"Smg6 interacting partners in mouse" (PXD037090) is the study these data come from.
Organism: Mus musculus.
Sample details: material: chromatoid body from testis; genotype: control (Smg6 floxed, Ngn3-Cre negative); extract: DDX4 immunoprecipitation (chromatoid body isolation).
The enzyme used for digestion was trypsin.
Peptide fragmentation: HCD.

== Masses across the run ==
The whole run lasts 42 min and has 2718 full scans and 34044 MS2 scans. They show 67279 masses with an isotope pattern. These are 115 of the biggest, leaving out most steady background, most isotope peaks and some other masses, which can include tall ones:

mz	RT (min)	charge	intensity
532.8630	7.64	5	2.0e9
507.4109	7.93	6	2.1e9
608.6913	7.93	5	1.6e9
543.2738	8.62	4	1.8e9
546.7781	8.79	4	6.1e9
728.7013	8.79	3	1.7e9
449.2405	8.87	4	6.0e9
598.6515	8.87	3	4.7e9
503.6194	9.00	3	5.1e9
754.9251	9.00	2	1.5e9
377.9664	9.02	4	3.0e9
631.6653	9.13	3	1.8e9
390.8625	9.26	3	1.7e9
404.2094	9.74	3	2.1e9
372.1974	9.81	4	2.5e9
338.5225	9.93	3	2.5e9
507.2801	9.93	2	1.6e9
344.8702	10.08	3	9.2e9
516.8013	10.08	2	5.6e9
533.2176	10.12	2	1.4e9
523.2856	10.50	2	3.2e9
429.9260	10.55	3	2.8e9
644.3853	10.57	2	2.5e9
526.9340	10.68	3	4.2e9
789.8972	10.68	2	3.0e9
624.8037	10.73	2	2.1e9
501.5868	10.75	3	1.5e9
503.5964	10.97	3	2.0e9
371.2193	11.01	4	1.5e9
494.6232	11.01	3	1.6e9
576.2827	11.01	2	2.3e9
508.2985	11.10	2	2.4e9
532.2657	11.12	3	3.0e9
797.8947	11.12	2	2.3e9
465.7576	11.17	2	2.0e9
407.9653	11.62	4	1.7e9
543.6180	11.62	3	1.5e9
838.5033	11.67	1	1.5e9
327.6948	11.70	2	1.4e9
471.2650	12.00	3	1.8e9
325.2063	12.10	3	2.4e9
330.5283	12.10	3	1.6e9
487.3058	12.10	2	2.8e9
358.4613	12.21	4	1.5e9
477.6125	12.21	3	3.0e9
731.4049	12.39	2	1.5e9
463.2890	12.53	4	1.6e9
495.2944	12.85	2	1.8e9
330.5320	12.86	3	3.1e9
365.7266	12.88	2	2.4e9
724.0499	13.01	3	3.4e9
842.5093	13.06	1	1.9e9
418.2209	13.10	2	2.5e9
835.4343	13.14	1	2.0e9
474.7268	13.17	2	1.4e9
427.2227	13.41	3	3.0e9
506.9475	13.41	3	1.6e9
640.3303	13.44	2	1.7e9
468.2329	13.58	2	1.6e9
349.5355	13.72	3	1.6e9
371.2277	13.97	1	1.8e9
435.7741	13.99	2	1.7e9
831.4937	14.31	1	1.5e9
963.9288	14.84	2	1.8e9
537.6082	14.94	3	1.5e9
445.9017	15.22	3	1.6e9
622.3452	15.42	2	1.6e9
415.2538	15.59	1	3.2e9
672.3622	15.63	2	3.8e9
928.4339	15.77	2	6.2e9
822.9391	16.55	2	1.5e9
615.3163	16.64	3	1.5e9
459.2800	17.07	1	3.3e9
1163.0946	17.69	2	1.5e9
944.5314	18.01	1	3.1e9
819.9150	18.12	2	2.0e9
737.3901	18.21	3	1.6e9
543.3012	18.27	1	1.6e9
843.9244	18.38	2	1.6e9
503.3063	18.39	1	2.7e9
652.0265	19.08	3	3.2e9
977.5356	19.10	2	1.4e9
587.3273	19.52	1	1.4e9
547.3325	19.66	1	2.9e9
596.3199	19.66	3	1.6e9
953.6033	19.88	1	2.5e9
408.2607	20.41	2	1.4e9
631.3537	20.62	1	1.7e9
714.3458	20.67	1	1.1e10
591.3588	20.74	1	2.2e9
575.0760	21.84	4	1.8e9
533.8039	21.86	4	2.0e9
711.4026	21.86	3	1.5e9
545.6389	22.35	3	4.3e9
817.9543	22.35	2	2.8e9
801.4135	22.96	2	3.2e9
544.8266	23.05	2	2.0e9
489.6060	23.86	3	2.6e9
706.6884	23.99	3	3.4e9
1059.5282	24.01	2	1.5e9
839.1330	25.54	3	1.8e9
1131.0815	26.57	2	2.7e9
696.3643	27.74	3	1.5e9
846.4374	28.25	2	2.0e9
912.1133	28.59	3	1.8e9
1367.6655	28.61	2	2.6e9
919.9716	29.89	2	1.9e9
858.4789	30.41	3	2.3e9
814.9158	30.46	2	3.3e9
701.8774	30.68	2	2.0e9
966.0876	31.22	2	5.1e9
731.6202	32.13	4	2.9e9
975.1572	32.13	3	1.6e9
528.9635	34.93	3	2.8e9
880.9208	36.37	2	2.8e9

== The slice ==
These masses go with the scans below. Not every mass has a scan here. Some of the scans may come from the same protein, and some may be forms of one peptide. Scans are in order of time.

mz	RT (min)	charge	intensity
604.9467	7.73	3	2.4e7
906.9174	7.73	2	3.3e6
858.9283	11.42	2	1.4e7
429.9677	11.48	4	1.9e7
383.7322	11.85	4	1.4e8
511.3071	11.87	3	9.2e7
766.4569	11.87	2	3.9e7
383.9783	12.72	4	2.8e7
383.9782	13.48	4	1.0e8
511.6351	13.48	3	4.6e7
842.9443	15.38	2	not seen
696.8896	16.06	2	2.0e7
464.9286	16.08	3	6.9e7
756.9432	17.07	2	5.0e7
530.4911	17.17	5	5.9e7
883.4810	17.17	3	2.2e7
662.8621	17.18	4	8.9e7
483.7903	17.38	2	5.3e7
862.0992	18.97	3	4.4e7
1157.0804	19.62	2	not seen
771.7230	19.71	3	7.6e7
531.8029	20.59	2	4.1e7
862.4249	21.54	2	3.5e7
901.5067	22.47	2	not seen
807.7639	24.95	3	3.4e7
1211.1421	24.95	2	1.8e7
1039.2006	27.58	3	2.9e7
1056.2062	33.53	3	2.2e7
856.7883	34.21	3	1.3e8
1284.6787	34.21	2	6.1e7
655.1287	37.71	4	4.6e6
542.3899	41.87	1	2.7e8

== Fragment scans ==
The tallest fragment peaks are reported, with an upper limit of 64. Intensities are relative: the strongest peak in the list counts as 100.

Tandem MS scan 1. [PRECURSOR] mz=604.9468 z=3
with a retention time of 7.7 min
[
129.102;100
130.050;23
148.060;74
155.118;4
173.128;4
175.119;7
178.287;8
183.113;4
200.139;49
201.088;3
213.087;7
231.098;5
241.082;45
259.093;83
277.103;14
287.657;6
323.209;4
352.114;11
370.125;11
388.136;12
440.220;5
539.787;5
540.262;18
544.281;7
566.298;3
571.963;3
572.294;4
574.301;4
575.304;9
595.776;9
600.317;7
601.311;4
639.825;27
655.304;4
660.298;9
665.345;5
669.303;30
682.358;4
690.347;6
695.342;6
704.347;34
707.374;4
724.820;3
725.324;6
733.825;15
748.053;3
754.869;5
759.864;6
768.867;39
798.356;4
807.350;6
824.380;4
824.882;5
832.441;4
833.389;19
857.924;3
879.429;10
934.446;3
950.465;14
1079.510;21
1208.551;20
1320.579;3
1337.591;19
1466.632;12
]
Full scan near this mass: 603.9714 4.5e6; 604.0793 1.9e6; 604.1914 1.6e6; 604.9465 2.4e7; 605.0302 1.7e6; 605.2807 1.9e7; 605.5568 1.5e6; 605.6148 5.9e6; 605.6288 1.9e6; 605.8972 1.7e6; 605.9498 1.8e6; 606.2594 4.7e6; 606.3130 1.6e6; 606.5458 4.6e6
Ions assigned: {"148.060": "y1 +E", "277.103": "y2 +E", "807.350": "y15^2", "200.139": "b2 +AK", "539.787": "b11^2", "575.304": "b12^2 +A", "639.825": "b13^2 +E", "704.347": "b14^2 +E", "768.867": "b15^2 +E", "833.389": "b16^2 +E", "130.050": "y1-H2O", "259.093": "y2-H2O", "388.136": "y3-H2O", "183.113": "b2-NH3", "566.298": "b12-H2O^2", "695.342": "b14-H2O^2", "759.864": "b15-H2O^2", "824.380": "b16-H2O^2", "824.882": "b16-NH3^2", "201.088": "internal AE", "323.209": "internal KPP"}
Peptide call: AKPPKQQGAGDAEEEEE
How sure: fairly confident, 90%
Competing matches: none found
Source protein: TRAF-type zinc finger domain-containing protein 1 (Trafd1, Q3UDK1)

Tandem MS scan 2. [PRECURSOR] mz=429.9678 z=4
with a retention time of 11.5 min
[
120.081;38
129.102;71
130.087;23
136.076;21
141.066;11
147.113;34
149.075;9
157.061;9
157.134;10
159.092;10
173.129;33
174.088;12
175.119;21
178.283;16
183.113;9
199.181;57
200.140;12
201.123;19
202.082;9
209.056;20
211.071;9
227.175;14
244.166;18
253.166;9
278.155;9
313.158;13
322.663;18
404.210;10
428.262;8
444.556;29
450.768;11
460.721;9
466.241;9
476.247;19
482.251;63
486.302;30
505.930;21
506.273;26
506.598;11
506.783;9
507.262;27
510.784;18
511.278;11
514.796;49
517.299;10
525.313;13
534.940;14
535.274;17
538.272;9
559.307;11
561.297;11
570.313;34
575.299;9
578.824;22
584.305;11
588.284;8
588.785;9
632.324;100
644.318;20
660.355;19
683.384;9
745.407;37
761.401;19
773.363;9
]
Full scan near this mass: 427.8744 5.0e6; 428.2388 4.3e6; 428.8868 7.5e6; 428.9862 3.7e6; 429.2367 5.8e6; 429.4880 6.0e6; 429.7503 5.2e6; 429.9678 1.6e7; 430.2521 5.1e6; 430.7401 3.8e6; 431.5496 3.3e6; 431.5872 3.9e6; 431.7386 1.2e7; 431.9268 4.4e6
Ions assigned: {"147.113": "y1 +K", "278.155": "y2 +M", "507.262": "y4 +TQ", "644.318": "y5 +H", "322.663": "y5^2", "773.363": "y6 +E", "460.721": "y7^2 +F", "588.284": "y10^2 +PSA", "444.556": "y11^3 +R", "482.251": "y12^3 +I", "505.930": "y13^3 +A", "534.940": "y14^3 +S", "202.082": "b2 +NS", "129.102": "y1-H2O", "130.087": "y1-NH3", "174.088": "a2", "428.262": "internal SAIR", "120.081": "Imm-F", "535.274": "y14^3 isotope", "588.785": "y10^2 isotope"}
Peptide call: NSAIRPSAFEHTQMK
How sure: confident, 99%
Competing matches: none found
Source protein: B-cell receptor-associated protein 29 (Bcap29, Q61334)

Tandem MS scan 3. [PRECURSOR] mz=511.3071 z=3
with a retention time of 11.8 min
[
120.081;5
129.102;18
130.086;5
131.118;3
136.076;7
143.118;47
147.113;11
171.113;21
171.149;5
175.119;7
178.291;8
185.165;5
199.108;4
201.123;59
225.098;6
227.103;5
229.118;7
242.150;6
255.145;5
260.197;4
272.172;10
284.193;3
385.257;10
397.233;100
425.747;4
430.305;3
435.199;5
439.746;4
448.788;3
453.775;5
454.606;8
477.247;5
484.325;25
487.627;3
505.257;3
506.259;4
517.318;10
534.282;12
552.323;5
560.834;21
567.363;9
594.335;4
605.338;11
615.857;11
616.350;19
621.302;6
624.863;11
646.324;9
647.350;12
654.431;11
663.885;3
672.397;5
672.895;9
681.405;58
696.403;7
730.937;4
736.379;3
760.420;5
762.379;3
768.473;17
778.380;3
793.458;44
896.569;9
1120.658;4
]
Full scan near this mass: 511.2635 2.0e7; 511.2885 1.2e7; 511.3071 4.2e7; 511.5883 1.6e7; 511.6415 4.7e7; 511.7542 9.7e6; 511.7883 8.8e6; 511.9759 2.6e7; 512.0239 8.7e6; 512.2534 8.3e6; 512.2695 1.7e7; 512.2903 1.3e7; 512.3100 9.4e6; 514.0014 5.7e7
Ions assigned: {"175.119": "y1 +R", "272.172": "y2 +P", "385.257": "y3 +L", "484.325": "y4 +V", "654.431": "y6 +GI", "768.473": "y7 +N", "896.569": "y8 +K", "448.788": "y8^2", "517.318": "y9^2 +H", "1120.658": "y10 +S", "560.834": "y10^2", "624.863": "y11^2 +Q", "681.405": "y12^2 +L", "454.606": "y12^3", "730.937": "y13^2 +V", "487.627": "y13^3", "171.113": "b2 +AV", "439.746": "b8^2", "255.145": "y2-NH3", "552.323": "y10-NH3^2", "615.857": "y11-H2O^2", "616.350": "y11-NH3^2", "672.397": "y12-H2O^2", "672.895": "y12-NH3^2", "143.118": "a2", "225.098": "internal SH", "242.150": "internal LQ"}
Peptide call: AVLQSHKNGIVLPR
How sure: confident, 99%
Competing matches: none found
Source protein: Tudor domain-containing protein 7 (Tdrd7, Q8K1H1)

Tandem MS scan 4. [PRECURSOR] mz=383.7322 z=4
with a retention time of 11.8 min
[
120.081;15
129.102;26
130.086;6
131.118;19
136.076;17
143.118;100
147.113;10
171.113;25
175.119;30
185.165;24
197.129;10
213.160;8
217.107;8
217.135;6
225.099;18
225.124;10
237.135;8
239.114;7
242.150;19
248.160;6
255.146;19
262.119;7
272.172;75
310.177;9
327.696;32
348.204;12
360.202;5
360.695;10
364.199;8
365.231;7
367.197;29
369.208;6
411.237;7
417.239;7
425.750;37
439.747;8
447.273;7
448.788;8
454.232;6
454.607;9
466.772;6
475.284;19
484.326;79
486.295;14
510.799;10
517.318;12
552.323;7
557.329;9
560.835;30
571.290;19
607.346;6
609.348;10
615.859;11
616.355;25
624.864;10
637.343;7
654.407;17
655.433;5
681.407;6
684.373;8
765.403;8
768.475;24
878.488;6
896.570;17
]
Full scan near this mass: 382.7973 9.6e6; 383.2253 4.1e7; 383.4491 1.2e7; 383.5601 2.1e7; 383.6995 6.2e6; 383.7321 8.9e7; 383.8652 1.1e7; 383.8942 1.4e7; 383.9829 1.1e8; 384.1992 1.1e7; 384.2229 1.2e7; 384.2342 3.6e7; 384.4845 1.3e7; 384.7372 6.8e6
The same neutral mass as scan 3, in a different charge state and at about the same time. Shared peaks include scan 3's y7, y8, y8^2, y9^2, y10^2, y11^2, y12^2 and y12^3.
Ions assigned: {"175.119": "y1 +R", "272.172": "y2 +P", "484.326": "y4 +VL", "768.475": "y7 +NGI", "896.570": "y8 +K", "448.788": "y8^2", "517.318": "y9^2 +H", "560.835": "y10^2 +S", "624.864": "y11^2 +Q", "681.407": "y12^2 +L", "454.607": "y12^3", "171.113": "b2 +AV", "878.488": "b8", "439.747": "b8^2", "255.146": "y2-NH3", "552.323": "y10-NH3^2", "615.859": "y11-H2O^2", "616.355": "y11-NH3^2", "143.118": "a2", "185.165": "internal VL-CO", "213.160": "internal VL", "225.099": "internal SH", "242.150": "internal LQ"}
Peptide call: AVLQSHKNGIVLPR
How sure: confident, 99%
Competing matches: none found
Source protein: Tudor domain-containing protein 7 (Tdrd7, Q8K1H1)

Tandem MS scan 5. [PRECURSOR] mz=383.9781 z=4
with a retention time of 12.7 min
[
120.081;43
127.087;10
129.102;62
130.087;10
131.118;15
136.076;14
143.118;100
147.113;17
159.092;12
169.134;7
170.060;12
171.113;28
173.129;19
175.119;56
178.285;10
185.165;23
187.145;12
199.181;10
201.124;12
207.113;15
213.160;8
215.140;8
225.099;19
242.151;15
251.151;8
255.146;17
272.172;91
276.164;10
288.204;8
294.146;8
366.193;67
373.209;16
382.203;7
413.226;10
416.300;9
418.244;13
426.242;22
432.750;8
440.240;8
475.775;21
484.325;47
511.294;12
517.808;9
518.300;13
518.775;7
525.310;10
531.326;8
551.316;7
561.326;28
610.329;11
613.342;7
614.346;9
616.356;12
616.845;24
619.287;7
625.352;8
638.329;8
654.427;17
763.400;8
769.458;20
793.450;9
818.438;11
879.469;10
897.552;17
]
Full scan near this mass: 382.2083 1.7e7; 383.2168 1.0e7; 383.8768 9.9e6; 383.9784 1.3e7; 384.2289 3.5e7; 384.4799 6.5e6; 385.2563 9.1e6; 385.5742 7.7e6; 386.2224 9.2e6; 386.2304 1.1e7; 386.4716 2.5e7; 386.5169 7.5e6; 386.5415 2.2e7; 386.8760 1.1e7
Compared with scan 4, the neutral mass is about 0.98 Da heavier. The peaks in common include scan 4's b2, y1, y2 and y4. Moved by the same mass, divided by the ion's charge: that scan's b8 to 879.469, b8^2 to 440.240, y7 to 769.458, y8 to 897.552, y9^2 to 517.808.
Ions assigned: {"175.119": "y1 +R", "272.172": "y2 +P", "484.325": "y4 +VL", "654.427": "y6 +GI", "769.458": "y7 +N(deam)", "897.552": "y8 +K", "517.808": "y9^2 +H", "561.326": "y10^2 +S", "625.352": "y11^2 +Q", "171.113": "b2 +AV", "879.469": "b8", "440.240": "b8^2", "255.146": "y2-NH3", "616.356": "y11-H2O^2", "616.845": "y11-NH3^2", "143.118": "a2", "185.165": "internal VL-CO", "213.160": "internal VL", "225.099": "internal SH", "242.151": "internal LQ"}
Peptide call: AVLQSHKN(deam)GIVLPR
How sure: confident, 99%
Competing matches: none found
Source protein: Tudor domain-containing protein 7 (Tdrd7, Q8K1H1)

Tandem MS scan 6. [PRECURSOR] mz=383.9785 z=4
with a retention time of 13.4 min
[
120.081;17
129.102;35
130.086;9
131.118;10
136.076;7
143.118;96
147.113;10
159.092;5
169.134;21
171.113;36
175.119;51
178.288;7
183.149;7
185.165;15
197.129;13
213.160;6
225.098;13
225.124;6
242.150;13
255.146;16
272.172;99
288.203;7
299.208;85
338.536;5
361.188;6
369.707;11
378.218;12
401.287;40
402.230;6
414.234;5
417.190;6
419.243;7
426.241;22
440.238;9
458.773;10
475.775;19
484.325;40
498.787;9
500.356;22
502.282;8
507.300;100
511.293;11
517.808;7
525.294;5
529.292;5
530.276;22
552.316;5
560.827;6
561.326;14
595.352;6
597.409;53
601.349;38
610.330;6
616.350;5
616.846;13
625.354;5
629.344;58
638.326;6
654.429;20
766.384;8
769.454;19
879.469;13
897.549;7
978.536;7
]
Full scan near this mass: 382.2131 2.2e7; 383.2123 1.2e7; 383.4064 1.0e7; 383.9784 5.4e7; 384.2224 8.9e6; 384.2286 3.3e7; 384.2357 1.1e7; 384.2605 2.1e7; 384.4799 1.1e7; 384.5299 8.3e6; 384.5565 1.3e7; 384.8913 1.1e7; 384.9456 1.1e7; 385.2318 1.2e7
The same precursor as scan 5. Shared peaks include that scan's y2, y4, y6, y7, y8, y9^2, y10^2 and y11^2.
Ions assigned: {"175.119": "y1 +R", "272.172": "y2 +P", "484.325": "y4 +VL", "597.409": "y5 +I", "299.208": "y5^2", "654.429": "y6 +G", "769.454": "y7 +N(deam)", "897.549": "y8 +K", "517.808": "y9^2 +H", "561.326": "y10^2 +S", "625.354": "y11^2 +Q", "171.113": "b2 +AV", "879.469": "b8", "440.238": "b8^2", "525.294": "b10^2 +GI", "255.146": "y2-NH3", "552.316": "y10-H2O^2", "616.350": "y11-H2O^2", "616.846": "y11-NH3^2", "143.118": "a2", "185.165": "internal VL-CO", "213.160": "internal VL", "225.098": "internal SH", "242.150": "internal LQ", "414.234": "internal KN(deam)GI"}
Peptide call: AVLQSHKN(deam)GIVLPR
How sure: confident, 99%
Competing matches: none found
Source protein: Tudor domain-containing protein 7 (Tdrd7, Q8K1H1)

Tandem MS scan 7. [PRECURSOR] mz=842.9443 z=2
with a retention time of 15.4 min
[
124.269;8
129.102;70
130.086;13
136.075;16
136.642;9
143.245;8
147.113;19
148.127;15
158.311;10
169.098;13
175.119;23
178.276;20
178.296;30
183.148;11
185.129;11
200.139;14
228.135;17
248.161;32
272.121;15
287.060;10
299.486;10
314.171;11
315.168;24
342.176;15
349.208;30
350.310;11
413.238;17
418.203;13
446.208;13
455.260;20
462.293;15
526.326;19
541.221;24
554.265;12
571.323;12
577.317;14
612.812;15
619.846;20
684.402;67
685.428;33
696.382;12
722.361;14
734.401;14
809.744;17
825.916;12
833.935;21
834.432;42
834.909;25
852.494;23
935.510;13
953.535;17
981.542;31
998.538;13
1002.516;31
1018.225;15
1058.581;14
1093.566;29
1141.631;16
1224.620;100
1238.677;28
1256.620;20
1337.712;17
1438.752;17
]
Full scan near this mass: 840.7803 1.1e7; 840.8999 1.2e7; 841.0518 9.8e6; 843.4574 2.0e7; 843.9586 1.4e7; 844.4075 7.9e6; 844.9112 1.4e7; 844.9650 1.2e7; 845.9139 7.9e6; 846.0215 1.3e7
Ions assigned: {"147.113": "y1 +K", "685.428": "y6", "1141.631": "y10", "571.323": "y10^2", "1238.677": "y11 +P", "619.846": "y11^2", "200.139": "b2 +AK", "315.168": "b3 +D", "446.208": "b4 +M", "129.102": "y1-H2O", "130.086": "y1-NH3", "833.935": "prec-NH3^2", "834.432": "prec-NH3^2 isotope"}
Peptide call: AKDMPPLMDPALKEK selected as M+1
How sure: leaning, 75%
Competing matches: none found
Source protein: Glutathione S-transferase theta-3 (Gstt3, Q99L20), if the peptide is right

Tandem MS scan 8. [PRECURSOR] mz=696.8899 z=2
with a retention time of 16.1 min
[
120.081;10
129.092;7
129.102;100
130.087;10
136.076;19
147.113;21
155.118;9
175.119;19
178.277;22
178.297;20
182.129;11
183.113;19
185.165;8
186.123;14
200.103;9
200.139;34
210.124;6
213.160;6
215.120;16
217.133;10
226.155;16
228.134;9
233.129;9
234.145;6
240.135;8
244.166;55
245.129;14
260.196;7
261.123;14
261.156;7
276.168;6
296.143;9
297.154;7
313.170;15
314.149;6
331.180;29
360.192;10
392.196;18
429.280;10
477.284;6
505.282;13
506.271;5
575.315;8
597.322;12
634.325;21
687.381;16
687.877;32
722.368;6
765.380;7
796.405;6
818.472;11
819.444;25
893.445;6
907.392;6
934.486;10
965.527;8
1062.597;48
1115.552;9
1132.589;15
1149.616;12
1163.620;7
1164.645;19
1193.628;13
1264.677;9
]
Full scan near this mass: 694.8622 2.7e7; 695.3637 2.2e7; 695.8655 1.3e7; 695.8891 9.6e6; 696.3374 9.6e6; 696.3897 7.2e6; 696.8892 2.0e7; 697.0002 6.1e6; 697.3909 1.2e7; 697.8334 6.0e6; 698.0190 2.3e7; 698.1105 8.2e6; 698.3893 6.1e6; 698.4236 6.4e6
Ions assigned: {"147.113": "y1 +K", "244.166": "y2 +P", "429.280": "y4 +GK", "818.472": "y7 +FLE", "1062.597": "y9 +PF", "1193.628": "y10 +M", "597.322": "y10^2", "1264.677": "y11 +A", "200.139": "b2 +KA", "331.180": "b3 +M", "722.368": "b6 +PFF", "1149.616": "b10", "575.315": "b10^2", "129.102": "y1-H2O", "130.087": "y1-NH3", "226.155": "y2-H2O", "182.129": "b2-H2O", "183.113": "b2-NH3", "313.170": "b3-H2O", "314.149": "b3-NH3", "1132.589": "b10-NH3", "687.877": "prec-H2O^2", "186.123": "internal GK", "217.133": "internal PF-CO", "245.129": "internal PF", "392.196": "internal PFF", "505.282": "internal PFFL", "634.325": "internal PFFLE", "120.081": "Imm-F"}
Peptide call: KAMPFFLEGKPK
How sure: confident, 99%
Competing matches: none found
Source protein: Tudor domain-containing protein 7 (Tdrd7, Q8K1H1)

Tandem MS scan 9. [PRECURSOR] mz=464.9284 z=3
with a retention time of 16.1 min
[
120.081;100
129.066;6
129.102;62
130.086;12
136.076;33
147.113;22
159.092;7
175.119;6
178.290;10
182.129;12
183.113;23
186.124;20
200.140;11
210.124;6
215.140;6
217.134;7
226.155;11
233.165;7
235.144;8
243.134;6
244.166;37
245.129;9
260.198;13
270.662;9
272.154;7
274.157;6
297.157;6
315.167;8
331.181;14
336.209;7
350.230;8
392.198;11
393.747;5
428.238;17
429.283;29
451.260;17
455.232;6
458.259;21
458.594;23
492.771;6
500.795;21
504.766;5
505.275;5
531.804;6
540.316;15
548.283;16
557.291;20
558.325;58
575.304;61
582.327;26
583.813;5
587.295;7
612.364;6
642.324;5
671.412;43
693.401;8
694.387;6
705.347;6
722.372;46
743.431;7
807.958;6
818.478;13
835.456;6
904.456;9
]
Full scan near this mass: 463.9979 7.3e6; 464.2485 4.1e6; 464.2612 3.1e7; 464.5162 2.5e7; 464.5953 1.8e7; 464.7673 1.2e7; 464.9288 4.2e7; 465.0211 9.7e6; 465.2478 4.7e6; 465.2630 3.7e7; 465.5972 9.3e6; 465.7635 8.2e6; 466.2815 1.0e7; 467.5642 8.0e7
Same neutral mass as scan 8, at another charge and at about the same time. The peaks in common include scan 8's b2, b3, b6, y1, y2, y4 and y7.
Ions assigned: {"147.113": "y1 +K", "244.166": "y2 +P", "429.283": "y4 +GK", "558.325": "y5 +E", "671.412": "y6 +L", "336.209": "y6^2", "818.478": "y7 +F", "531.804": "y9^2 +PF", "200.140": "b2 +KA", "331.181": "b3 +M", "428.238": "b4 +P", "575.304": "b5 +F", "722.372": "b6 +F", "835.456": "b7 +L", "129.102": "y1-H2O", "130.086": "y1-NH3", "226.155": "y2-H2O", "540.316": "y5-H2O", "270.662": "y5-H2O^2", "182.129": "b2-H2O", "183.113": "b2-NH3", "557.291": "b5-H2O", "705.347": "b6-NH3", "186.124": "internal GK", "215.140": "internal LE-CO", "217.134": "internal PF-CO", "243.134": "internal LE", "245.129": "internal PF", "297.157": "internal EGK-H2O", "315.167": "internal EGK", "392.198": "internal PFF", "120.081": "Imm-F"}
Peptide call: KAMPFFLEGKPK
How sure: confident, 99%
Competing matches: none found
Source protein: Tudor domain-containing protein 7 (Tdrd7, Q8K1H1)

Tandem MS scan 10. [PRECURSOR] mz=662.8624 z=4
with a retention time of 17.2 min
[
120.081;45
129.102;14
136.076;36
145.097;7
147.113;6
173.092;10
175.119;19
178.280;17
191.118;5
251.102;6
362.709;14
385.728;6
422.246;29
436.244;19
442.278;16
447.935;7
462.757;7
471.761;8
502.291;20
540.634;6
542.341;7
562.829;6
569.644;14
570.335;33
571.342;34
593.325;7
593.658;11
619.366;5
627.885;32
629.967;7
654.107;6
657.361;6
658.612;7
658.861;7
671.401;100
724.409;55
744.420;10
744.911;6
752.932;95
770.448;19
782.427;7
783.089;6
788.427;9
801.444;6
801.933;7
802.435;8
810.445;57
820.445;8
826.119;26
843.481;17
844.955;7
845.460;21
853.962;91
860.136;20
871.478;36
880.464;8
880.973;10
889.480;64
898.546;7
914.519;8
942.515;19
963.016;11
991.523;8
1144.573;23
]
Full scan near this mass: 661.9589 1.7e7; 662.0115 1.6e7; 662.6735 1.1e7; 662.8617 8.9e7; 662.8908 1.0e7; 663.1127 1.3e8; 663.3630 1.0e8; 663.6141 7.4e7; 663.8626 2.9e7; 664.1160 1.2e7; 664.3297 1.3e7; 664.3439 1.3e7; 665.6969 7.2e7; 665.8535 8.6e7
Ions assigned: {"175.119": "y1 +R", "770.448": "y7", "385.728": "y7^2", "898.546": "y8 +K", "571.342": "y10^2 +SR", "627.885": "y11^2 +I", "671.401": "y12^2 +S", "447.935": "y12^3", "752.932": "y13^2 +Y", "502.291": "y13^3", "810.445": "y14^2 +D", "540.634": "y14^3", "853.962": "y15^2 +S", "569.644": "y15^3", "889.480": "y16^2 +A", "593.325": "y16^3", "963.016": "y17^2 +F", "991.523": "y18^2 +G", "788.427": "y21^3 +RQP", "826.119": "y22^3 +L", "173.092": "b2 +AT", "442.278": "b4 +LR", "570.335": "b5 +Q", "724.409": "b7 +PG", "362.709": "b7^2", "871.478": "b8 +F", "436.244": "b8^2", "942.515": "b9 +A", "471.761": "b9^2", "1144.573": "b11 +SD", "562.829": "y10-NH3^2", "619.366": "y11-NH3^2", "744.420": "y13-NH3^2", "801.444": "y14-H2O^2", "801.933": "y14-NH3^2", "844.955": "y15-H2O^2", "880.973": "y16-NH3^2", "462.757": "b9-H2O^2", "145.097": "a2", "542.341": "a5", "843.481": "a8", "914.519": "a9", "251.102": "internal YS", "120.081": "Imm-F", "136.076": "Imm-Y", "593.658": "y16^3 isotope", "802.435": "y14-NH3^2 isotope"}
Peptide call: ATLRQPGFASDYSISRKPNSALLR
How sure: confident, 99%
Competing matches: none found
Source protein: Tudor domain-containing protein 7 (Tdrd7, Q8K1H1)

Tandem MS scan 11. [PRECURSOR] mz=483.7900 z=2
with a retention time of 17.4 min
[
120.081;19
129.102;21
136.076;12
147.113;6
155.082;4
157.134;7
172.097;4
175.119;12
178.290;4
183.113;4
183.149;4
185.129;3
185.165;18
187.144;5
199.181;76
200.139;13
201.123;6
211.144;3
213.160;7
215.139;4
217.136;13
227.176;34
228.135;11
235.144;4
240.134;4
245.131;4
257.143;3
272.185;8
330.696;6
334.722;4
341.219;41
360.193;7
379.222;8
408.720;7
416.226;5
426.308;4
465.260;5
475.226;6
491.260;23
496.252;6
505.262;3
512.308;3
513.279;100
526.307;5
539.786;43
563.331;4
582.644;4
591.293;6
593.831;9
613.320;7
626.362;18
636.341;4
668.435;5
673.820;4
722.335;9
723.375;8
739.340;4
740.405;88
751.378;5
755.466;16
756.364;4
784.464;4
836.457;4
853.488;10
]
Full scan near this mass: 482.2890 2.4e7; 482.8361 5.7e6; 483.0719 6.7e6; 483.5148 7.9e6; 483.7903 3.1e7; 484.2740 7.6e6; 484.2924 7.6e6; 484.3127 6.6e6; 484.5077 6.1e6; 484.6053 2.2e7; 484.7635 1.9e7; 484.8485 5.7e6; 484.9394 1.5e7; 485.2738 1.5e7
Ions assigned: {"175.119": "y1 +R", "416.226": "y4 +SGP", "513.279": "y5 +P", "257.143": "y5^2", "626.362": "y6 +L", "740.405": "y7 +N", "853.488": "y8 +L", "227.176": "b2 +LL", "341.219": "b3 +N", "496.252": "y5-NH3", "723.375": "y7-NH3", "836.457": "y8-NH3", "199.181": "a2", "155.082": "internal GP", "183.149": "internal LP-CO", "200.139": "internal LN-CO", "211.144": "internal LP", "228.135": "internal LN"}
Peptide call: LLNLPSGPR
How sure: confident, 99%
Competing matches: none found
Source protein: TRAF-type zinc finger domain-containing protein 1 (Trafd1, Q3UDK1)

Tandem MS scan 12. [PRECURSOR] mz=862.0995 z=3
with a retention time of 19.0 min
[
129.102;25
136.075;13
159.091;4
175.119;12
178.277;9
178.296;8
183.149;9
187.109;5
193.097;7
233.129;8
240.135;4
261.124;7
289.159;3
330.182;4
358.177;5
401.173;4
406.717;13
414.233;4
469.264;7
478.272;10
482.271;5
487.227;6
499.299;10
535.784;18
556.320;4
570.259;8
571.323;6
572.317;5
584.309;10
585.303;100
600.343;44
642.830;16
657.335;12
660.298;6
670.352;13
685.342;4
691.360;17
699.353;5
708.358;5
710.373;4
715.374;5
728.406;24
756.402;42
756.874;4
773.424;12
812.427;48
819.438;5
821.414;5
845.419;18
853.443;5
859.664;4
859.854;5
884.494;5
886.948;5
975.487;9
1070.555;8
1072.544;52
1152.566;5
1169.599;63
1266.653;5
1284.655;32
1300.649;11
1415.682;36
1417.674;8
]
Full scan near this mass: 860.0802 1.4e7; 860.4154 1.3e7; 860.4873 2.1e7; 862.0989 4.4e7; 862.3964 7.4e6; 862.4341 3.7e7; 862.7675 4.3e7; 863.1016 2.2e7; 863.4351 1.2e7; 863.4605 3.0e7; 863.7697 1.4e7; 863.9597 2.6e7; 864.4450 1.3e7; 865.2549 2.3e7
Ions assigned: {"175.119": "y1 +R", "499.299": "y4 +PVQ", "600.343": "y5 +T", "715.374": "y6 +D", "812.427": "y7 +P", "406.717": "y7^2", "975.487": "y8 +Y", "1072.544": "y9 +P", "1169.599": "y10 +P", "585.303": "y10^2", "1300.649": "y11 +M", "487.227": "b5", "657.335": "b7 +LG", "756.402": "b8 +V", "884.494": "b9 +K", "478.272": "b10^2 +A", "1070.555": "b11 +D", "535.784": "b11^2", "1284.655": "b13 +VD", "642.830": "b13^2", "1415.682": "b14 +M", "708.358": "b14^2", "756.874": "b15^2 +P", "886.948": "b17^2 +PY", "482.271": "y4-NH3", "1152.566": "y10-NH3", "469.264": "b10-H2O^2", "1266.653": "b13-H2O", "699.353": "b14-H2O^2", "728.406": "a8", "233.129": "internal PY-CO", "261.124": "internal PY", "358.177": "internal PPY", "414.233": "internal VKAD", "570.259": "internal PPYPD", "136.075": "Imm-Y"}
Peptide call: DRGSALGVKADVDMPPYPDTPVQR
How sure: confident, 99%
Competing matches: none found
Source protein: Tudor domain-containing protein 7 (Tdrd7, Q8K1H1)

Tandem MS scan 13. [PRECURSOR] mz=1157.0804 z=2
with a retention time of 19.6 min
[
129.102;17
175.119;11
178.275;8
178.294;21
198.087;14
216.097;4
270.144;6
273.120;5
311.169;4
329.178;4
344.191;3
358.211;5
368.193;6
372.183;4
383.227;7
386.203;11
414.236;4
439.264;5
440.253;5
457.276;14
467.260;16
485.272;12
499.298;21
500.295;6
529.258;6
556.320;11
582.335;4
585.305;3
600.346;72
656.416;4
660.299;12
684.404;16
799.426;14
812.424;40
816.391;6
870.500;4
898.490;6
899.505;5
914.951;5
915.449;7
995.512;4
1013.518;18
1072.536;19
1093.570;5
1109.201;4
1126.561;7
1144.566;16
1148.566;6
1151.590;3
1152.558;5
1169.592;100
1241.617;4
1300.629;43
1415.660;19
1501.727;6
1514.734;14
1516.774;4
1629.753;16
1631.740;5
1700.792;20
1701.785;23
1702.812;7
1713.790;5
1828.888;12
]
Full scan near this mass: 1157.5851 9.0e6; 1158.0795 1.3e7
Against scan 12, this peptide measures about 271.13 Da lighter. The peaks in common include that scan's y1, y4, y5, y7, y9, y10 and y11. Moved by the same mass: that scan's b5 to 216.097 (b3 here), b7 to 386.203 (b5 here), b8 to 485.272 (b6 here), b11 to 799.426 (b9 here), b13 to 1013.518 (b11 here).
Ions assigned: {"175.119": "y1 +R", "499.298": "y4 +PVQ", "600.346": "y5 +T", "812.424": "y7 +PD", "1072.536": "y9 +PY", "1169.592": "y10 +P", "1300.629": "y11 +M", "1415.660": "y12 +D", "1514.734": "y13 +V", "1629.753": "y14 +D", "1700.792": "y15 +A", "1828.888": "y16 +K", "914.951": "y16^2", "216.097": "b3 +GSA", "329.178": "b4 +L", "386.203": "b5 +G", "485.272": "b6 +V", "684.404": "b8 +KA", "799.426": "b9 +D", "898.490": "b10 +V", "1013.518": "b11 +D", "1144.566": "b12 +M", "1241.617": "b13 +P", "1501.727": "b15 +PY", "1713.790": "b17 +PD", "582.335": "y5-H2O", "1151.590": "y10-H2O", "1152.558": "y10-NH3", "198.087": "b3-H2O", "311.169": "b4-H2O", "368.193": "b5-H2O", "467.260": "b6-H2O", "995.512": "b11-H2O", "1126.561": "b12-H2O", "358.211": "a5", "457.276": "a6", "870.500": "a10", "1148.566": "prec-NH3^2", "414.236": "internal VKAD", "915.449": "y16^2 isotope", "1701.785": "y15 isotope"}
Peptide call: GSALGVKADVDMPPYPDTPVQR
How sure: confident, 99%
Competing matches: none found
Source protein: Tudor domain-containing protein 7 (Tdrd7, Q8K1H1)

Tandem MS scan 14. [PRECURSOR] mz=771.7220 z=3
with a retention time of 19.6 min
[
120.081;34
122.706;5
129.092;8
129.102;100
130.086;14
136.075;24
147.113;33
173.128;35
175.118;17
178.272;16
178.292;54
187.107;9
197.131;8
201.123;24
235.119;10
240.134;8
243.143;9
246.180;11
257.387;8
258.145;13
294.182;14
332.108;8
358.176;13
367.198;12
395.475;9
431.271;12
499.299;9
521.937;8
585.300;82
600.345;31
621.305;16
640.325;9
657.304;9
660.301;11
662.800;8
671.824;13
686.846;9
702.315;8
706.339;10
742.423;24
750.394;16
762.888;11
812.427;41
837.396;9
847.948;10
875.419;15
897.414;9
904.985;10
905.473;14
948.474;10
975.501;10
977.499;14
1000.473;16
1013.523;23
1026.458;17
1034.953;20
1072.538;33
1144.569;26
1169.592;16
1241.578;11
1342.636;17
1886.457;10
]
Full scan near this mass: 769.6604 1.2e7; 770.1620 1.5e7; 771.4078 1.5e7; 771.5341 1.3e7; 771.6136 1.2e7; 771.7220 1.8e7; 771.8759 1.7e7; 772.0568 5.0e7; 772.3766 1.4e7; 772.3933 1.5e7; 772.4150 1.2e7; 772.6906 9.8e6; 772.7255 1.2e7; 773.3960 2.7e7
Same neutral mass as scan 13, in a different charge state and at about the same time. The peaks in common include that scan's b11, b12, y1, y4, y5, y7, y9 and y10.
Ions assigned: {"175.118": "y1 +R", "499.299": "y4 +PVQ", "600.345": "y5 +T", "812.427": "y7 +PD", "1072.538": "y9 +PY", "1169.592": "y10 +P", "585.300": "y10^2", "1013.523": "b11", "1144.569": "b12 +M", "358.176": "internal PPY", "136.075": "Imm-Y"}
Peptide call: GSALGVKADVDMPPYPDTPVQR
How sure: leaning, 80%
Competing matches: GSLAGVKADVDMPPYPDTPVQR (doubtful, 10%)
Source protein: Tudor domain-containing protein 7 (Tdrd7, Q8K1H1), if the peptide is right

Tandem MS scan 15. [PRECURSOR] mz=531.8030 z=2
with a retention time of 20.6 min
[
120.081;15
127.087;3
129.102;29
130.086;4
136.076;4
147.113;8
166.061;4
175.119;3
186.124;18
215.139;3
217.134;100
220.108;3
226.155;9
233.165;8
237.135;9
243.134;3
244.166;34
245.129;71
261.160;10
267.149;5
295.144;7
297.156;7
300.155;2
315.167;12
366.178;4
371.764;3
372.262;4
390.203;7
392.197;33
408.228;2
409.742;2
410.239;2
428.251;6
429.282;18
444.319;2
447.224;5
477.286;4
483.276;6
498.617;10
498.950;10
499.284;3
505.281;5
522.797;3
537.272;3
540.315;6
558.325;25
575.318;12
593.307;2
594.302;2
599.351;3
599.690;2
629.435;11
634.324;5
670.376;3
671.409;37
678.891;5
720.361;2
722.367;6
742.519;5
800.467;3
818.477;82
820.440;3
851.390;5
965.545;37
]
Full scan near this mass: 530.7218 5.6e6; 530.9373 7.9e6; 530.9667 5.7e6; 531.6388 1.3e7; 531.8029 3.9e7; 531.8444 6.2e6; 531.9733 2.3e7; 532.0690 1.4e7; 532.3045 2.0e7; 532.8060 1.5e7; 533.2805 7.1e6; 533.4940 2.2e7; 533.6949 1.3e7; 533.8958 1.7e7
Compared with scan 9, the neutral mass is about 330.17 Da lighter. The peaks in common include that scan's y1, y2, y4, y5, y6 and y7. Shifted by that mass: scan 9's b5 to 245.129 (b2 here), b6 to 392.197 (b3 here), b7 to 505.281 (b4 here).
Ions assigned: {"147.113": "y1 +K", "244.166": "y2 +P", "372.262": "y3 +K", "429.282": "y4 +G", "558.325": "y5 +E", "671.409": "y6 +L", "818.477": "y7 +F", "409.742": "y7^2", "965.545": "y8 +F", "483.276": "y8^2", "245.129": "b2 +PF", "392.197": "b3 +F", "505.281": "b4 +L", "634.324": "b5 +E", "129.102": "y1-H2O", "130.086": "y1-NH3", "226.155": "y2-H2O", "540.315": "y5-H2O", "800.467": "y7-H2O", "217.134": "a2", "477.286": "a4", "522.797": "prec-H2O^2", "186.124": "internal GK", "215.139": "internal LE-CO", "233.165": "internal FL-CO", "243.134": "internal LE", "261.160": "internal FL", "267.149": "internal FF-CO", "295.144": "internal FF", "297.156": "internal EGK-H2O", "300.155": "internal LEG", "315.167": "internal EGK", "390.203": "internal FLE", "408.228": "internal FFL", "428.251": "internal LEGK", "447.224": "internal FLEG", "537.272": "internal FFLE", "120.081": "Imm-F"}
Peptide call: PFFLEGKPK
How sure: confident, 99%
Competing matches: none found
Source protein: Tudor domain-containing protein 7 (Tdrd7, Q8K1H1)

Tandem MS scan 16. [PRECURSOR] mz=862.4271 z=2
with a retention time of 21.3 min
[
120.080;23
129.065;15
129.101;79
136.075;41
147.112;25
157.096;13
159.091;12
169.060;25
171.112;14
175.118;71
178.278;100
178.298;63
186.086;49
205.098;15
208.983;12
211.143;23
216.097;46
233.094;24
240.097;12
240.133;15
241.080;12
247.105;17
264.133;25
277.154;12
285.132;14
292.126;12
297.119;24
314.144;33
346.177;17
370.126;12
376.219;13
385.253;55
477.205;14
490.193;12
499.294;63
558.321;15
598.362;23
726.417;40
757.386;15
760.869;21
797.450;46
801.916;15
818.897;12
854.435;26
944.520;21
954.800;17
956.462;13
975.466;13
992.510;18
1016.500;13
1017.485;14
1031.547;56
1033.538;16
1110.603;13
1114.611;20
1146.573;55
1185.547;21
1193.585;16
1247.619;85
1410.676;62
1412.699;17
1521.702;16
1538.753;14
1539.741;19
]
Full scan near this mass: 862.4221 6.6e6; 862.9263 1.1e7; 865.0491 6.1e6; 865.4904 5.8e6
Ions assigned: {"175.118": "y1 +R", "385.253": "y3 +PL", "499.294": "y4 +N", "598.362": "y5 +V", "726.417": "y6 +Q", "797.450": "y7 +A", "944.520": "y8 +F", "1031.547": "y9 +S", "1146.573": "y10 +D", "1247.619": "y11 +T", "1410.676": "y12 +Y", "1538.753": "y13 +Q", "186.086": "b2 +GQ", "314.144": "b3 +Q", "477.205": "b4 +Y", "1521.702": "y13-NH3", "760.869": "y13-H2O^2", "169.060": "b2-NH3", "297.119": "b3-NH3", "211.143": "internal PL", "264.133": "internal QY-CO", "292.126": "internal QY", "120.080": "Imm-F", "136.075": "Imm-Y"}
Peptide call: GQQYTDSFAQVNPLR
How sure: confident, 99%
Competing matches: none found
Source protein: Glutathione S-transferase theta-3 (Gstt3, Q99L20)

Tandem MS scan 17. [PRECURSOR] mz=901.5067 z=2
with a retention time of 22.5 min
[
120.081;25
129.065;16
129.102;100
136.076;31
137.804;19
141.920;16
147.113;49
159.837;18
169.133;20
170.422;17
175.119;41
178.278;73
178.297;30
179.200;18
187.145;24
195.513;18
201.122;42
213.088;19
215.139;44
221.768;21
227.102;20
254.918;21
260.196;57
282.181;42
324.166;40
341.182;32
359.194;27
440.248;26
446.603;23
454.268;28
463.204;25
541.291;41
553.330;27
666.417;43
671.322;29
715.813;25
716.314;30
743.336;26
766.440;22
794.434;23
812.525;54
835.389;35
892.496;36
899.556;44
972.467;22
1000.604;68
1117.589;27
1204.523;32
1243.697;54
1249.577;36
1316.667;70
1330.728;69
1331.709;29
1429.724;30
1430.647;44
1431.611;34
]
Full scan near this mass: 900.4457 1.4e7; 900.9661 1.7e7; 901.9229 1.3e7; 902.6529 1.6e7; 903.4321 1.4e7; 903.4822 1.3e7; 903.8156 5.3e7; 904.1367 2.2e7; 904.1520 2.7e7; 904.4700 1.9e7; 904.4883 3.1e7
Ions assigned: {"147.113": "y1 +K", "260.196": "y2 +L", "812.525": "y7", "899.556": "y8 +S", "1000.604": "y9 +T", "1243.697": "y11 +GW", "1330.728": "y12 +S", "794.434": "y15^2 +GSL", "215.139": "b2 +LT", "359.194": "b4 +GS", "1429.724": "b14", "129.102": "y1-H2O", "341.182": "b4-H2O", "454.268": "b5-H2O", "541.291": "b6-H2O", "972.467": "b10-H2O", "187.145": "a2", "892.496": "prec-H2O^2", "440.248": "internal PKDV", "553.330": "internal PKDVI", "666.417": "internal PKDVIL"}
Peptide call: LTGSLSGWTSPKDVILK
How sure: confident, 99%
Competing matches: none found
Source protein: Aconitate hydratase, mitochondrial (Aco2, Q99KI0)

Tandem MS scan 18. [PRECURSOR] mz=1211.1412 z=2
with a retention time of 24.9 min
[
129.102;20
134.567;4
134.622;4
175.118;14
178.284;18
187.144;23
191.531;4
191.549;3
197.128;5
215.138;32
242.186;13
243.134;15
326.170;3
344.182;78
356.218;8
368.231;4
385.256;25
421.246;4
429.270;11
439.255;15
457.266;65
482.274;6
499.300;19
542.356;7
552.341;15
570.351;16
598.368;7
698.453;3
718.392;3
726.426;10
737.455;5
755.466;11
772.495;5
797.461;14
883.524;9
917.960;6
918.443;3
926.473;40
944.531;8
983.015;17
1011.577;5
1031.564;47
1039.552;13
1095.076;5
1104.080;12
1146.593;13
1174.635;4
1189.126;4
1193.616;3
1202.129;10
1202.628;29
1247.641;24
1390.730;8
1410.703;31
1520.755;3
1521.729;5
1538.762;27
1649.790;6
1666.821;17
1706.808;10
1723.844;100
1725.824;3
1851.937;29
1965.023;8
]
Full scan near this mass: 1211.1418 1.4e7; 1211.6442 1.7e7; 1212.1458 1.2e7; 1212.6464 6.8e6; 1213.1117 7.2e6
Against scan 16, this peptide measures about 697.43 Da heavier. Recurring here: scan 16's y6, y7, y8, y9, y10, y11, y12 and y13. Moved by the same mass: scan 16's b2 to 883.524 (b8 here), b3 to 1011.577 (b9 here).
Ions assigned: {"175.118": "y1 +R", "385.256": "y3 +PL", "499.300": "y4 +N", "598.368": "y5 +V", "726.426": "y6 +Q", "797.461": "y7 +A", "944.531": "y8 +F", "1031.564": "y9 +S", "1146.593": "y10 +D", "1247.641": "y11 +T", "1410.703": "y12 +Y", "1538.762": "y13 +Q", "1666.821": "y14 +Q", "1723.844": "y15 +G", "1851.937": "y16 +K", "926.473": "y16^2", "1965.023": "y17 +L", "983.015": "y17^2", "1039.552": "y18^2 +L", "1104.080": "y19^2 +E", "215.138": "b2 +TI", "344.182": "b3 +E", "457.266": "b4 +L", "570.351": "b5 +L", "755.466": "b7 +KG", "883.524": "b8 +Q", "1011.577": "b9 +Q", "1390.730": "b12 +YTD", "368.231": "y3-NH3", "482.274": "y4-NH3", "1520.755": "y13-H2O", "1521.729": "y13-NH3", "1649.790": "y14-NH3", "1706.808": "y15-NH3", "917.960": "y16-NH3^2", "1095.076": "y19-H2O^2", "197.128": "b2-H2O", "326.170": "b3-H2O", "439.255": "b4-H2O", "552.341": "b5-H2O", "737.455": "b7-H2O", "187.144": "a2", "429.270": "a4", "542.356": "a5", "1202.129": "prec-H2O^2", "1202.628": "prec-NH3^2", "242.186": "internal LK", "243.134": "internal IE", "356.218": "internal IEL"}
Peptide call: TIELLKGQQYTDSFAQVNPLR
How sure: confident, 99%
Competing matches: none found
Source protein: Glutathione S-transferase theta-3 (Gstt3, Q99L20)

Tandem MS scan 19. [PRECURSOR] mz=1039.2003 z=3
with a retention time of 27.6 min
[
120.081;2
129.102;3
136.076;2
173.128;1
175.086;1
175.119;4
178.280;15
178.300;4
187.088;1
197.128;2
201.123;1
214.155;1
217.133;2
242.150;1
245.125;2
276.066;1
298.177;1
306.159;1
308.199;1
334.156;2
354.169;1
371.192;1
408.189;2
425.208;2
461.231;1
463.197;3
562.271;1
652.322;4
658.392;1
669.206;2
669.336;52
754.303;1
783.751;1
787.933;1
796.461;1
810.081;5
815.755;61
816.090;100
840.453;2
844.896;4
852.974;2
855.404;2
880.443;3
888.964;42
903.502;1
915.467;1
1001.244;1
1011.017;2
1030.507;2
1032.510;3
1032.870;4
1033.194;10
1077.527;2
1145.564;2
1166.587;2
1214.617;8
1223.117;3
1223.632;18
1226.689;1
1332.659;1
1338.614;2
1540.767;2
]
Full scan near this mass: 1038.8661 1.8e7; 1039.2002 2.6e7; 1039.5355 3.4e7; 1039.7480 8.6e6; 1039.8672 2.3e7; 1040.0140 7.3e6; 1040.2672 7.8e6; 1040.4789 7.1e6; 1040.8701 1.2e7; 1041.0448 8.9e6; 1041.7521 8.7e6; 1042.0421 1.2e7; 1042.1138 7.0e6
Ions assigned: {"175.119": "y1 +R", "425.208": "y3 +YS", "669.336": "y5 +PF", "855.404": "y7 +AD", "1540.767": "y13", "1223.117": "y21^2", "915.467": "y24^3 +ALD", "242.150": "b2 +QI", "371.192": "b3 +E", "787.933": "b14^2", "1223.632": "b22^2", "245.125": "y2-NH3", "408.189": "y3-NH3", "354.169": "b3-NH3", "652.322": "b6-H2O", "1214.617": "b22-H2O^2", "214.155": "a2", "1032.870": "prec-H2O^3", "1033.194": "prec-NH3^3", "120.081": "Imm-F", "136.076": "Imm-Y"}
Peptide call: QIEALDPPMRLPGRPLQAFEADPFYSR selected as M+1
How sure: fairly confident, 90%
Competing matches: none found
Source protein: TRAF-type zinc finger domain-containing protein 1 (Trafd1, Q3UDK1)

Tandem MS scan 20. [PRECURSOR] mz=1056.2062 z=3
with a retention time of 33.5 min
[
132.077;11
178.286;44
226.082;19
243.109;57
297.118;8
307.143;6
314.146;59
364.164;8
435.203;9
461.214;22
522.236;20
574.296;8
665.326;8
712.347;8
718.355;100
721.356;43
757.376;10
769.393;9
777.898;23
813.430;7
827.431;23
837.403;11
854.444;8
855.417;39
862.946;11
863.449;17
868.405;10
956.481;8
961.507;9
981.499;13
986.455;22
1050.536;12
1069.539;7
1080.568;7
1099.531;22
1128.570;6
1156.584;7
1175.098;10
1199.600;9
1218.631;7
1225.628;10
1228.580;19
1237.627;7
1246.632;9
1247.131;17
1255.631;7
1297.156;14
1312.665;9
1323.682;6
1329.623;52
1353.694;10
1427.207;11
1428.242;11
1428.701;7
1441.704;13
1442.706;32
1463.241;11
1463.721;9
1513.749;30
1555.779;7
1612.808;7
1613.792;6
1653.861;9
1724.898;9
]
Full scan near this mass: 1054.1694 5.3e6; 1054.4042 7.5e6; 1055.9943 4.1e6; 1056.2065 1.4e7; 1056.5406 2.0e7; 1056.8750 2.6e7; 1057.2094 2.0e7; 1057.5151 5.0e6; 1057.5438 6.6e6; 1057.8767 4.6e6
Ions assigned: {"307.143": "y2 +C(cam)K", "364.164": "y3 +G", "435.203": "y4 +A", "522.236": "y5 +S", "718.355": "y7 +PV", "855.417": "y8 +H", "986.455": "y9 +M", "1099.531": "y10 +L", "1228.580": "y11 +E", "1329.623": "y12 +T", "665.326": "y12^2", "1442.706": "y13 +I", "1513.749": "y14 +A", "757.376": "y14^2", "1612.808": "y15 +V", "863.449": "y16^2 +L", "956.481": "y18^2 +AD", "1246.632": "y24^2", "1297.156": "y25^2 +T", "1353.694": "y26^2 +L", "243.109": "b2 +NQ", "314.146": "b3 +A", "461.214": "b4 +F", "574.296": "b5 +L", "1069.539": "b10", "1156.584": "b11 +S", "1255.631": "b12 +V", "1441.704": "b14 +AD", "721.356": "b14^2", "777.898": "b15^2 +L", "1653.861": "b16 +V", "827.431": "b16^2", "1724.898": "b17 +A", "862.946": "b17^2", "837.403": "y8-H2O", "226.082": "b2-NH3", "297.118": "b3-NH3", "1237.627": "b12-H2O", "712.347": "b14-H2O^2", "769.393": "b15-NH3^2", "854.444": "b17-NH3^2", "961.507": "b19-NH3^2", "1128.570": "a11", "1050.536": "prec-NH3^3", "1247.131": "y24^2 isotope"}
Peptide call: NQAFLTGSHISVADLVAITELMHPVSAGC(cam)K
How sure: confident, 99%
Competing matches: none found
Source protein: Glutathione S-transferase theta-3 (Gstt3, Q99L20)

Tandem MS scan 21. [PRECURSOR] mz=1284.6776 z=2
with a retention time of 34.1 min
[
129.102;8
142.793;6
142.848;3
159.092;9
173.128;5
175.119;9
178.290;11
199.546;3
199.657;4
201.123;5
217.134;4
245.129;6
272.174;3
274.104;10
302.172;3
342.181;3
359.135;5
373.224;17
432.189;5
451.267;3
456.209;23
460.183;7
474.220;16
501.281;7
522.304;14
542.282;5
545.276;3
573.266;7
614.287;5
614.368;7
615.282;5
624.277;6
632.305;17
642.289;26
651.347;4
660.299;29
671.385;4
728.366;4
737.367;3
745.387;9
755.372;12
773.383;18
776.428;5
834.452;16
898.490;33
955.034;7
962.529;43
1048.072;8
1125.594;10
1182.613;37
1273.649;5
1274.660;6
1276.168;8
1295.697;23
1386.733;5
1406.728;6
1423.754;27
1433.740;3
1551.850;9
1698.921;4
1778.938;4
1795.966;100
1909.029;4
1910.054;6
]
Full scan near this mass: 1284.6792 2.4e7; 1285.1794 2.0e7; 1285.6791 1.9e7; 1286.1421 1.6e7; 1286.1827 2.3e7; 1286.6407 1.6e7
Ions assigned: {"175.119": "y1 +R", "451.267": "y3 +YL", "522.304": "y4 +A", "651.347": "y5 +E", "962.529": "y8 +PTL", "1125.594": "y9 +Y", "1182.613": "y10 +G", "1295.697": "y11 +L", "1423.754": "y12 +Q", "1551.850": "y13 +K", "776.428": "y13^2", "1698.921": "y14 +F", "1795.966": "y15 +P", "898.490": "y15^2", "955.034": "y16^2 +I", "1048.072": "y17^2 +W", "201.123": "b2 +SL", "302.172": "b3 +T", "474.220": "b5 +GD", "660.299": "b6 +W", "773.383": "b7 +I", "1273.649": "b11", "1386.733": "b12 +L", "1406.728": "y12-NH3", "1778.938": "y15-NH3", "456.209": "b5-H2O", "642.289": "b6-H2O", "755.372": "b7-H2O", "173.128": "a2", "632.305": "a6", "745.387": "a7", "1276.168": "prec-NH3^2", "217.134": "internal PF-CO", "245.129": "internal PF", "274.104": "internal TGD", "359.135": "internal GDW", "373.224": "internal PFK", "460.183": "internal TGDW", "501.281": "internal PFKQ", "614.368": "internal PFKQL", "671.385": "internal PFKQLG", "159.092": "Imm-W", "1274.660": "b11 isotope"}
Peptide call: SLTGDWIPFKQLGYPTLEAYLR
How sure: confident, 99%
Competing matches: none found
Source protein: Tudor domain-containing protein 7 (Tdrd7, Q8K1H1)

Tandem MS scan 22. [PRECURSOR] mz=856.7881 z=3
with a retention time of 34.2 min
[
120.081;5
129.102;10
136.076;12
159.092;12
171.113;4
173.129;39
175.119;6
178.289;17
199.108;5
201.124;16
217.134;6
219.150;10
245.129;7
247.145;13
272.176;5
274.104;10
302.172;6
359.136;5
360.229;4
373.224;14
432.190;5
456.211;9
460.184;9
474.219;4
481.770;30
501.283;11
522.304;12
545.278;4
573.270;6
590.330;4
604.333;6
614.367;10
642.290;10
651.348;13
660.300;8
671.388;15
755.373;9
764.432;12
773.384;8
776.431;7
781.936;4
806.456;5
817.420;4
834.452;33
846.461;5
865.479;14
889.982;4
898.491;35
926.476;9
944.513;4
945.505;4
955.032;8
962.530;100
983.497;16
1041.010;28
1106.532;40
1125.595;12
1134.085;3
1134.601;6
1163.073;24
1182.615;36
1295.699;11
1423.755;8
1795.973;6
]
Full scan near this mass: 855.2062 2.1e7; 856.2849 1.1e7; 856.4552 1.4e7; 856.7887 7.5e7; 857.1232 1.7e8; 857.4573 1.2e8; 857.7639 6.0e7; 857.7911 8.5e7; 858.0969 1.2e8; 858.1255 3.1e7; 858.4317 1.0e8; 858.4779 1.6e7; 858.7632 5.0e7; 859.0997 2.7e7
The same neutral mass as scan 21, at another charge and at about the same time. The peaks in common include scan 21's y9, y10, y11, y12, y13^2, y15, y15^2 and y16^2.
Ions assigned: {"175.119": "y1 +R", "522.304": "y4 +AYL", "651.348": "y5 +E", "764.432": "y6 +L", "865.479": "y7 +T", "962.530": "y8 +P", "481.770": "y8^2", "1125.595": "y9 +Y", "1182.615": "y10 +G", "1295.699": "y11 +L", "1423.755": "y12 +Q", "776.431": "y13^2 +K", "1795.973": "y15 +PF", "898.491": "y15^2", "955.032": "y16^2 +I", "201.124": "b2 +SL", "302.172": "b3 +T", "474.219": "b5 +GD", "660.300": "b6 +W", "773.384": "b7 +I", "944.513": "y8-H2O", "945.505": "y8-NH3", "889.982": "y15-NH3^2", "456.211": "b5-H2O", "642.290": "b6-H2O", "755.373": "b7-H2O", "173.129": "a2", "171.113": "internal LG", "199.108": "internal PT", "217.134": "internal PF-CO", "245.129": "internal PF", "274.104": "internal TGD", "359.136": "internal GDW", "373.224": "internal PFK", "460.184": "internal TGDW", "501.283": "internal PFKQ", "614.367": "internal PFKQL", "671.388": "internal PFKQLG", "120.081": "Imm-F", "136.076": "Imm-Y", "159.092": "Imm-W"}
Peptide call: SLTGDWIPFKQLGYPTLEAYLR
How sure: confident, 99%
Competing matches: none found
Source protein: Tudor domain-containing protein 7 (Tdrd7, Q8K1H1)

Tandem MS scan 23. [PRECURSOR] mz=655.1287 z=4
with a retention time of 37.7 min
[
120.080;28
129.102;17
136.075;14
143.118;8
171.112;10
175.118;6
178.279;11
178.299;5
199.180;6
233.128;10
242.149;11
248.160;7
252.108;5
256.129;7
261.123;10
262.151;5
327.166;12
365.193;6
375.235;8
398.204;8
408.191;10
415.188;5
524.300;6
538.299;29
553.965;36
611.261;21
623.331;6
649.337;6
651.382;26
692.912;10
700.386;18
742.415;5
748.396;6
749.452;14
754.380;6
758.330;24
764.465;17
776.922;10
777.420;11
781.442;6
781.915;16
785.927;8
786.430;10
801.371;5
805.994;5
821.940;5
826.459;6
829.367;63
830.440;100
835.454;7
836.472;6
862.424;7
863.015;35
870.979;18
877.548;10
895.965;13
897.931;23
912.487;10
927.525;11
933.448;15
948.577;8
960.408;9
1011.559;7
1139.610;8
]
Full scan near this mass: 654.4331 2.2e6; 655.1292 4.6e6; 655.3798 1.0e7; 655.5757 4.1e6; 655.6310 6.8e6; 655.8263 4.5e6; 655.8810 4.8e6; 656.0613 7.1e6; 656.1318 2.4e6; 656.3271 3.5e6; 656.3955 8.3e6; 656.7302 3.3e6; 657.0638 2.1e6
Ions assigned: {"175.118": "y1 +R", "262.151": "y2 +S", "375.235": "y3 +L", "538.299": "y4 +Y", "651.382": "y5 +L", "764.465": "y6 +L", "877.548": "y7 +I", "948.577": "y8 +A", "742.415": "b14^2", "785.927": "b15^2 +S", "835.454": "b16^2 +V", "870.979": "b17^2 +A", "927.525": "b18^2 +I", "776.922": "b15-H2O^2", "777.420": "b15-NH3^2", "826.459": "b16-H2O^2", "120.080": "Imm-F", "136.075": "Imm-Y", "786.430": "b15^2 isotope"}
Peptide call: KVPALKDGDFVLAESVAILLYLSR
How sure: fairly confident, 90%
Competing matches: none found
Source protein: Glutathione S-transferase theta-3 (Gstt3, Q99L20)

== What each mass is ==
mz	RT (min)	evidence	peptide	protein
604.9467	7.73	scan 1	AKPPKQQGAGDAEEEEE	Trafd1
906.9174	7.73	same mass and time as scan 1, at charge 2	AKPPKQQGAGDAEEEEE	Trafd1
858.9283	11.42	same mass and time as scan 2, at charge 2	NSAIRPSAFEHTQMK	Bcap29
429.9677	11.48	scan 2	NSAIRPSAFEHTQMK	Bcap29
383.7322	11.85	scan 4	AVLQSHKNGIVLPR	Tdrd7
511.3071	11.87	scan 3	AVLQSHKNGIVLPR	Tdrd7
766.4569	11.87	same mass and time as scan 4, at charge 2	AVLQSHKNGIVLPR	Tdrd7
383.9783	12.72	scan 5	AVLQSHKN(deam)GIVLPR	Tdrd7
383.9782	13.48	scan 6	AVLQSHKN(deam)GIVLPR	Tdrd7
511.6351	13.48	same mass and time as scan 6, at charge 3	AVLQSHKN(deam)GIVLPR	Tdrd7
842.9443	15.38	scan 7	AKDMPPLMDPALKEK selected as M+1 (uncertain)	Gstt3, if the peptide is right
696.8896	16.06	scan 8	KAMPFFLEGKPK	Tdrd7
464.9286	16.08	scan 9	KAMPFFLEGKPK	Tdrd7
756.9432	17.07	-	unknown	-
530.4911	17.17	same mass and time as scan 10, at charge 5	ATLRQPGFASDYSISRKPNSALLR	Tdrd7
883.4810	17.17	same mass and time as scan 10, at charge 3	ATLRQPGFASDYSISRKPNSALLR	Tdrd7
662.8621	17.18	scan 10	ATLRQPGFASDYSISRKPNSALLR	Tdrd7
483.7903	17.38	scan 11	LLNLPSGPR	Trafd1
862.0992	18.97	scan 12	DRGSALGVKADVDMPPYPDTPVQR	Tdrd7
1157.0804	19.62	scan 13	GSALGVKADVDMPPYPDTPVQR	Tdrd7
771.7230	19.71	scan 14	GSALGVKADVDMPPYPDTPVQR (uncertain)	Tdrd7, if the peptide is right
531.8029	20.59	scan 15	PFFLEGKPK	Tdrd7
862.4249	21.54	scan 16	GQQYTDSFAQVNPLR	Gstt3
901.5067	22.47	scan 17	LTGSLSGWTSPKDVILK	Aco2
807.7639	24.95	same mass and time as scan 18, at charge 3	TIELLKGQQYTDSFAQVNPLR	Gstt3
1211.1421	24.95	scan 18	TIELLKGQQYTDSFAQVNPLR	Gstt3
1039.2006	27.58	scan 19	QIEALDPPMRLPGRPLQAFEADPFYSR selected as M+1	Trafd1
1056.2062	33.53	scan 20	NQAFLTGSHISVADLVAITELMHPVSAGC(cam)K	Gstt3
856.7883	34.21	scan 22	SLTGDWIPFKQLGYPTLEAYLR	Tdrd7
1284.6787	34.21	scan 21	SLTGDWIPFKQLGYPTLEAYLR	Tdrd7
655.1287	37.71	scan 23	KVPALKDGDFVLAESVAILLYLSR	Gstt3
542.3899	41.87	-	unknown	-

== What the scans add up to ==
- Scans 1, 11 and 19: 3 peptides of TRAF-type zinc finger domain-containing protein 1 (Trafd1, Q3UDK1). These scans cover residues 171-197, 464-472 and 564-580 of its 580 residues.
- Scans 3, 4, 5, 6, 8, 9, 10, 12, 13, 15, 21 and 22: 7 peptides of Tudor domain-containing protein 7 (Tdrd7, Q8K1H1). These scans cover residues 13-26, 33-54 and 109-168 of its 1086 residues. Scan 14 may belong here too.
- Scans 16, 18, 20 and 23: 4 peptides of Glutathione S-transferase theta-3 (Gstt3, Q99L20). These scans cover residues 32-76 and 154-183 of its 241 residues. Scan 7 may belong here too.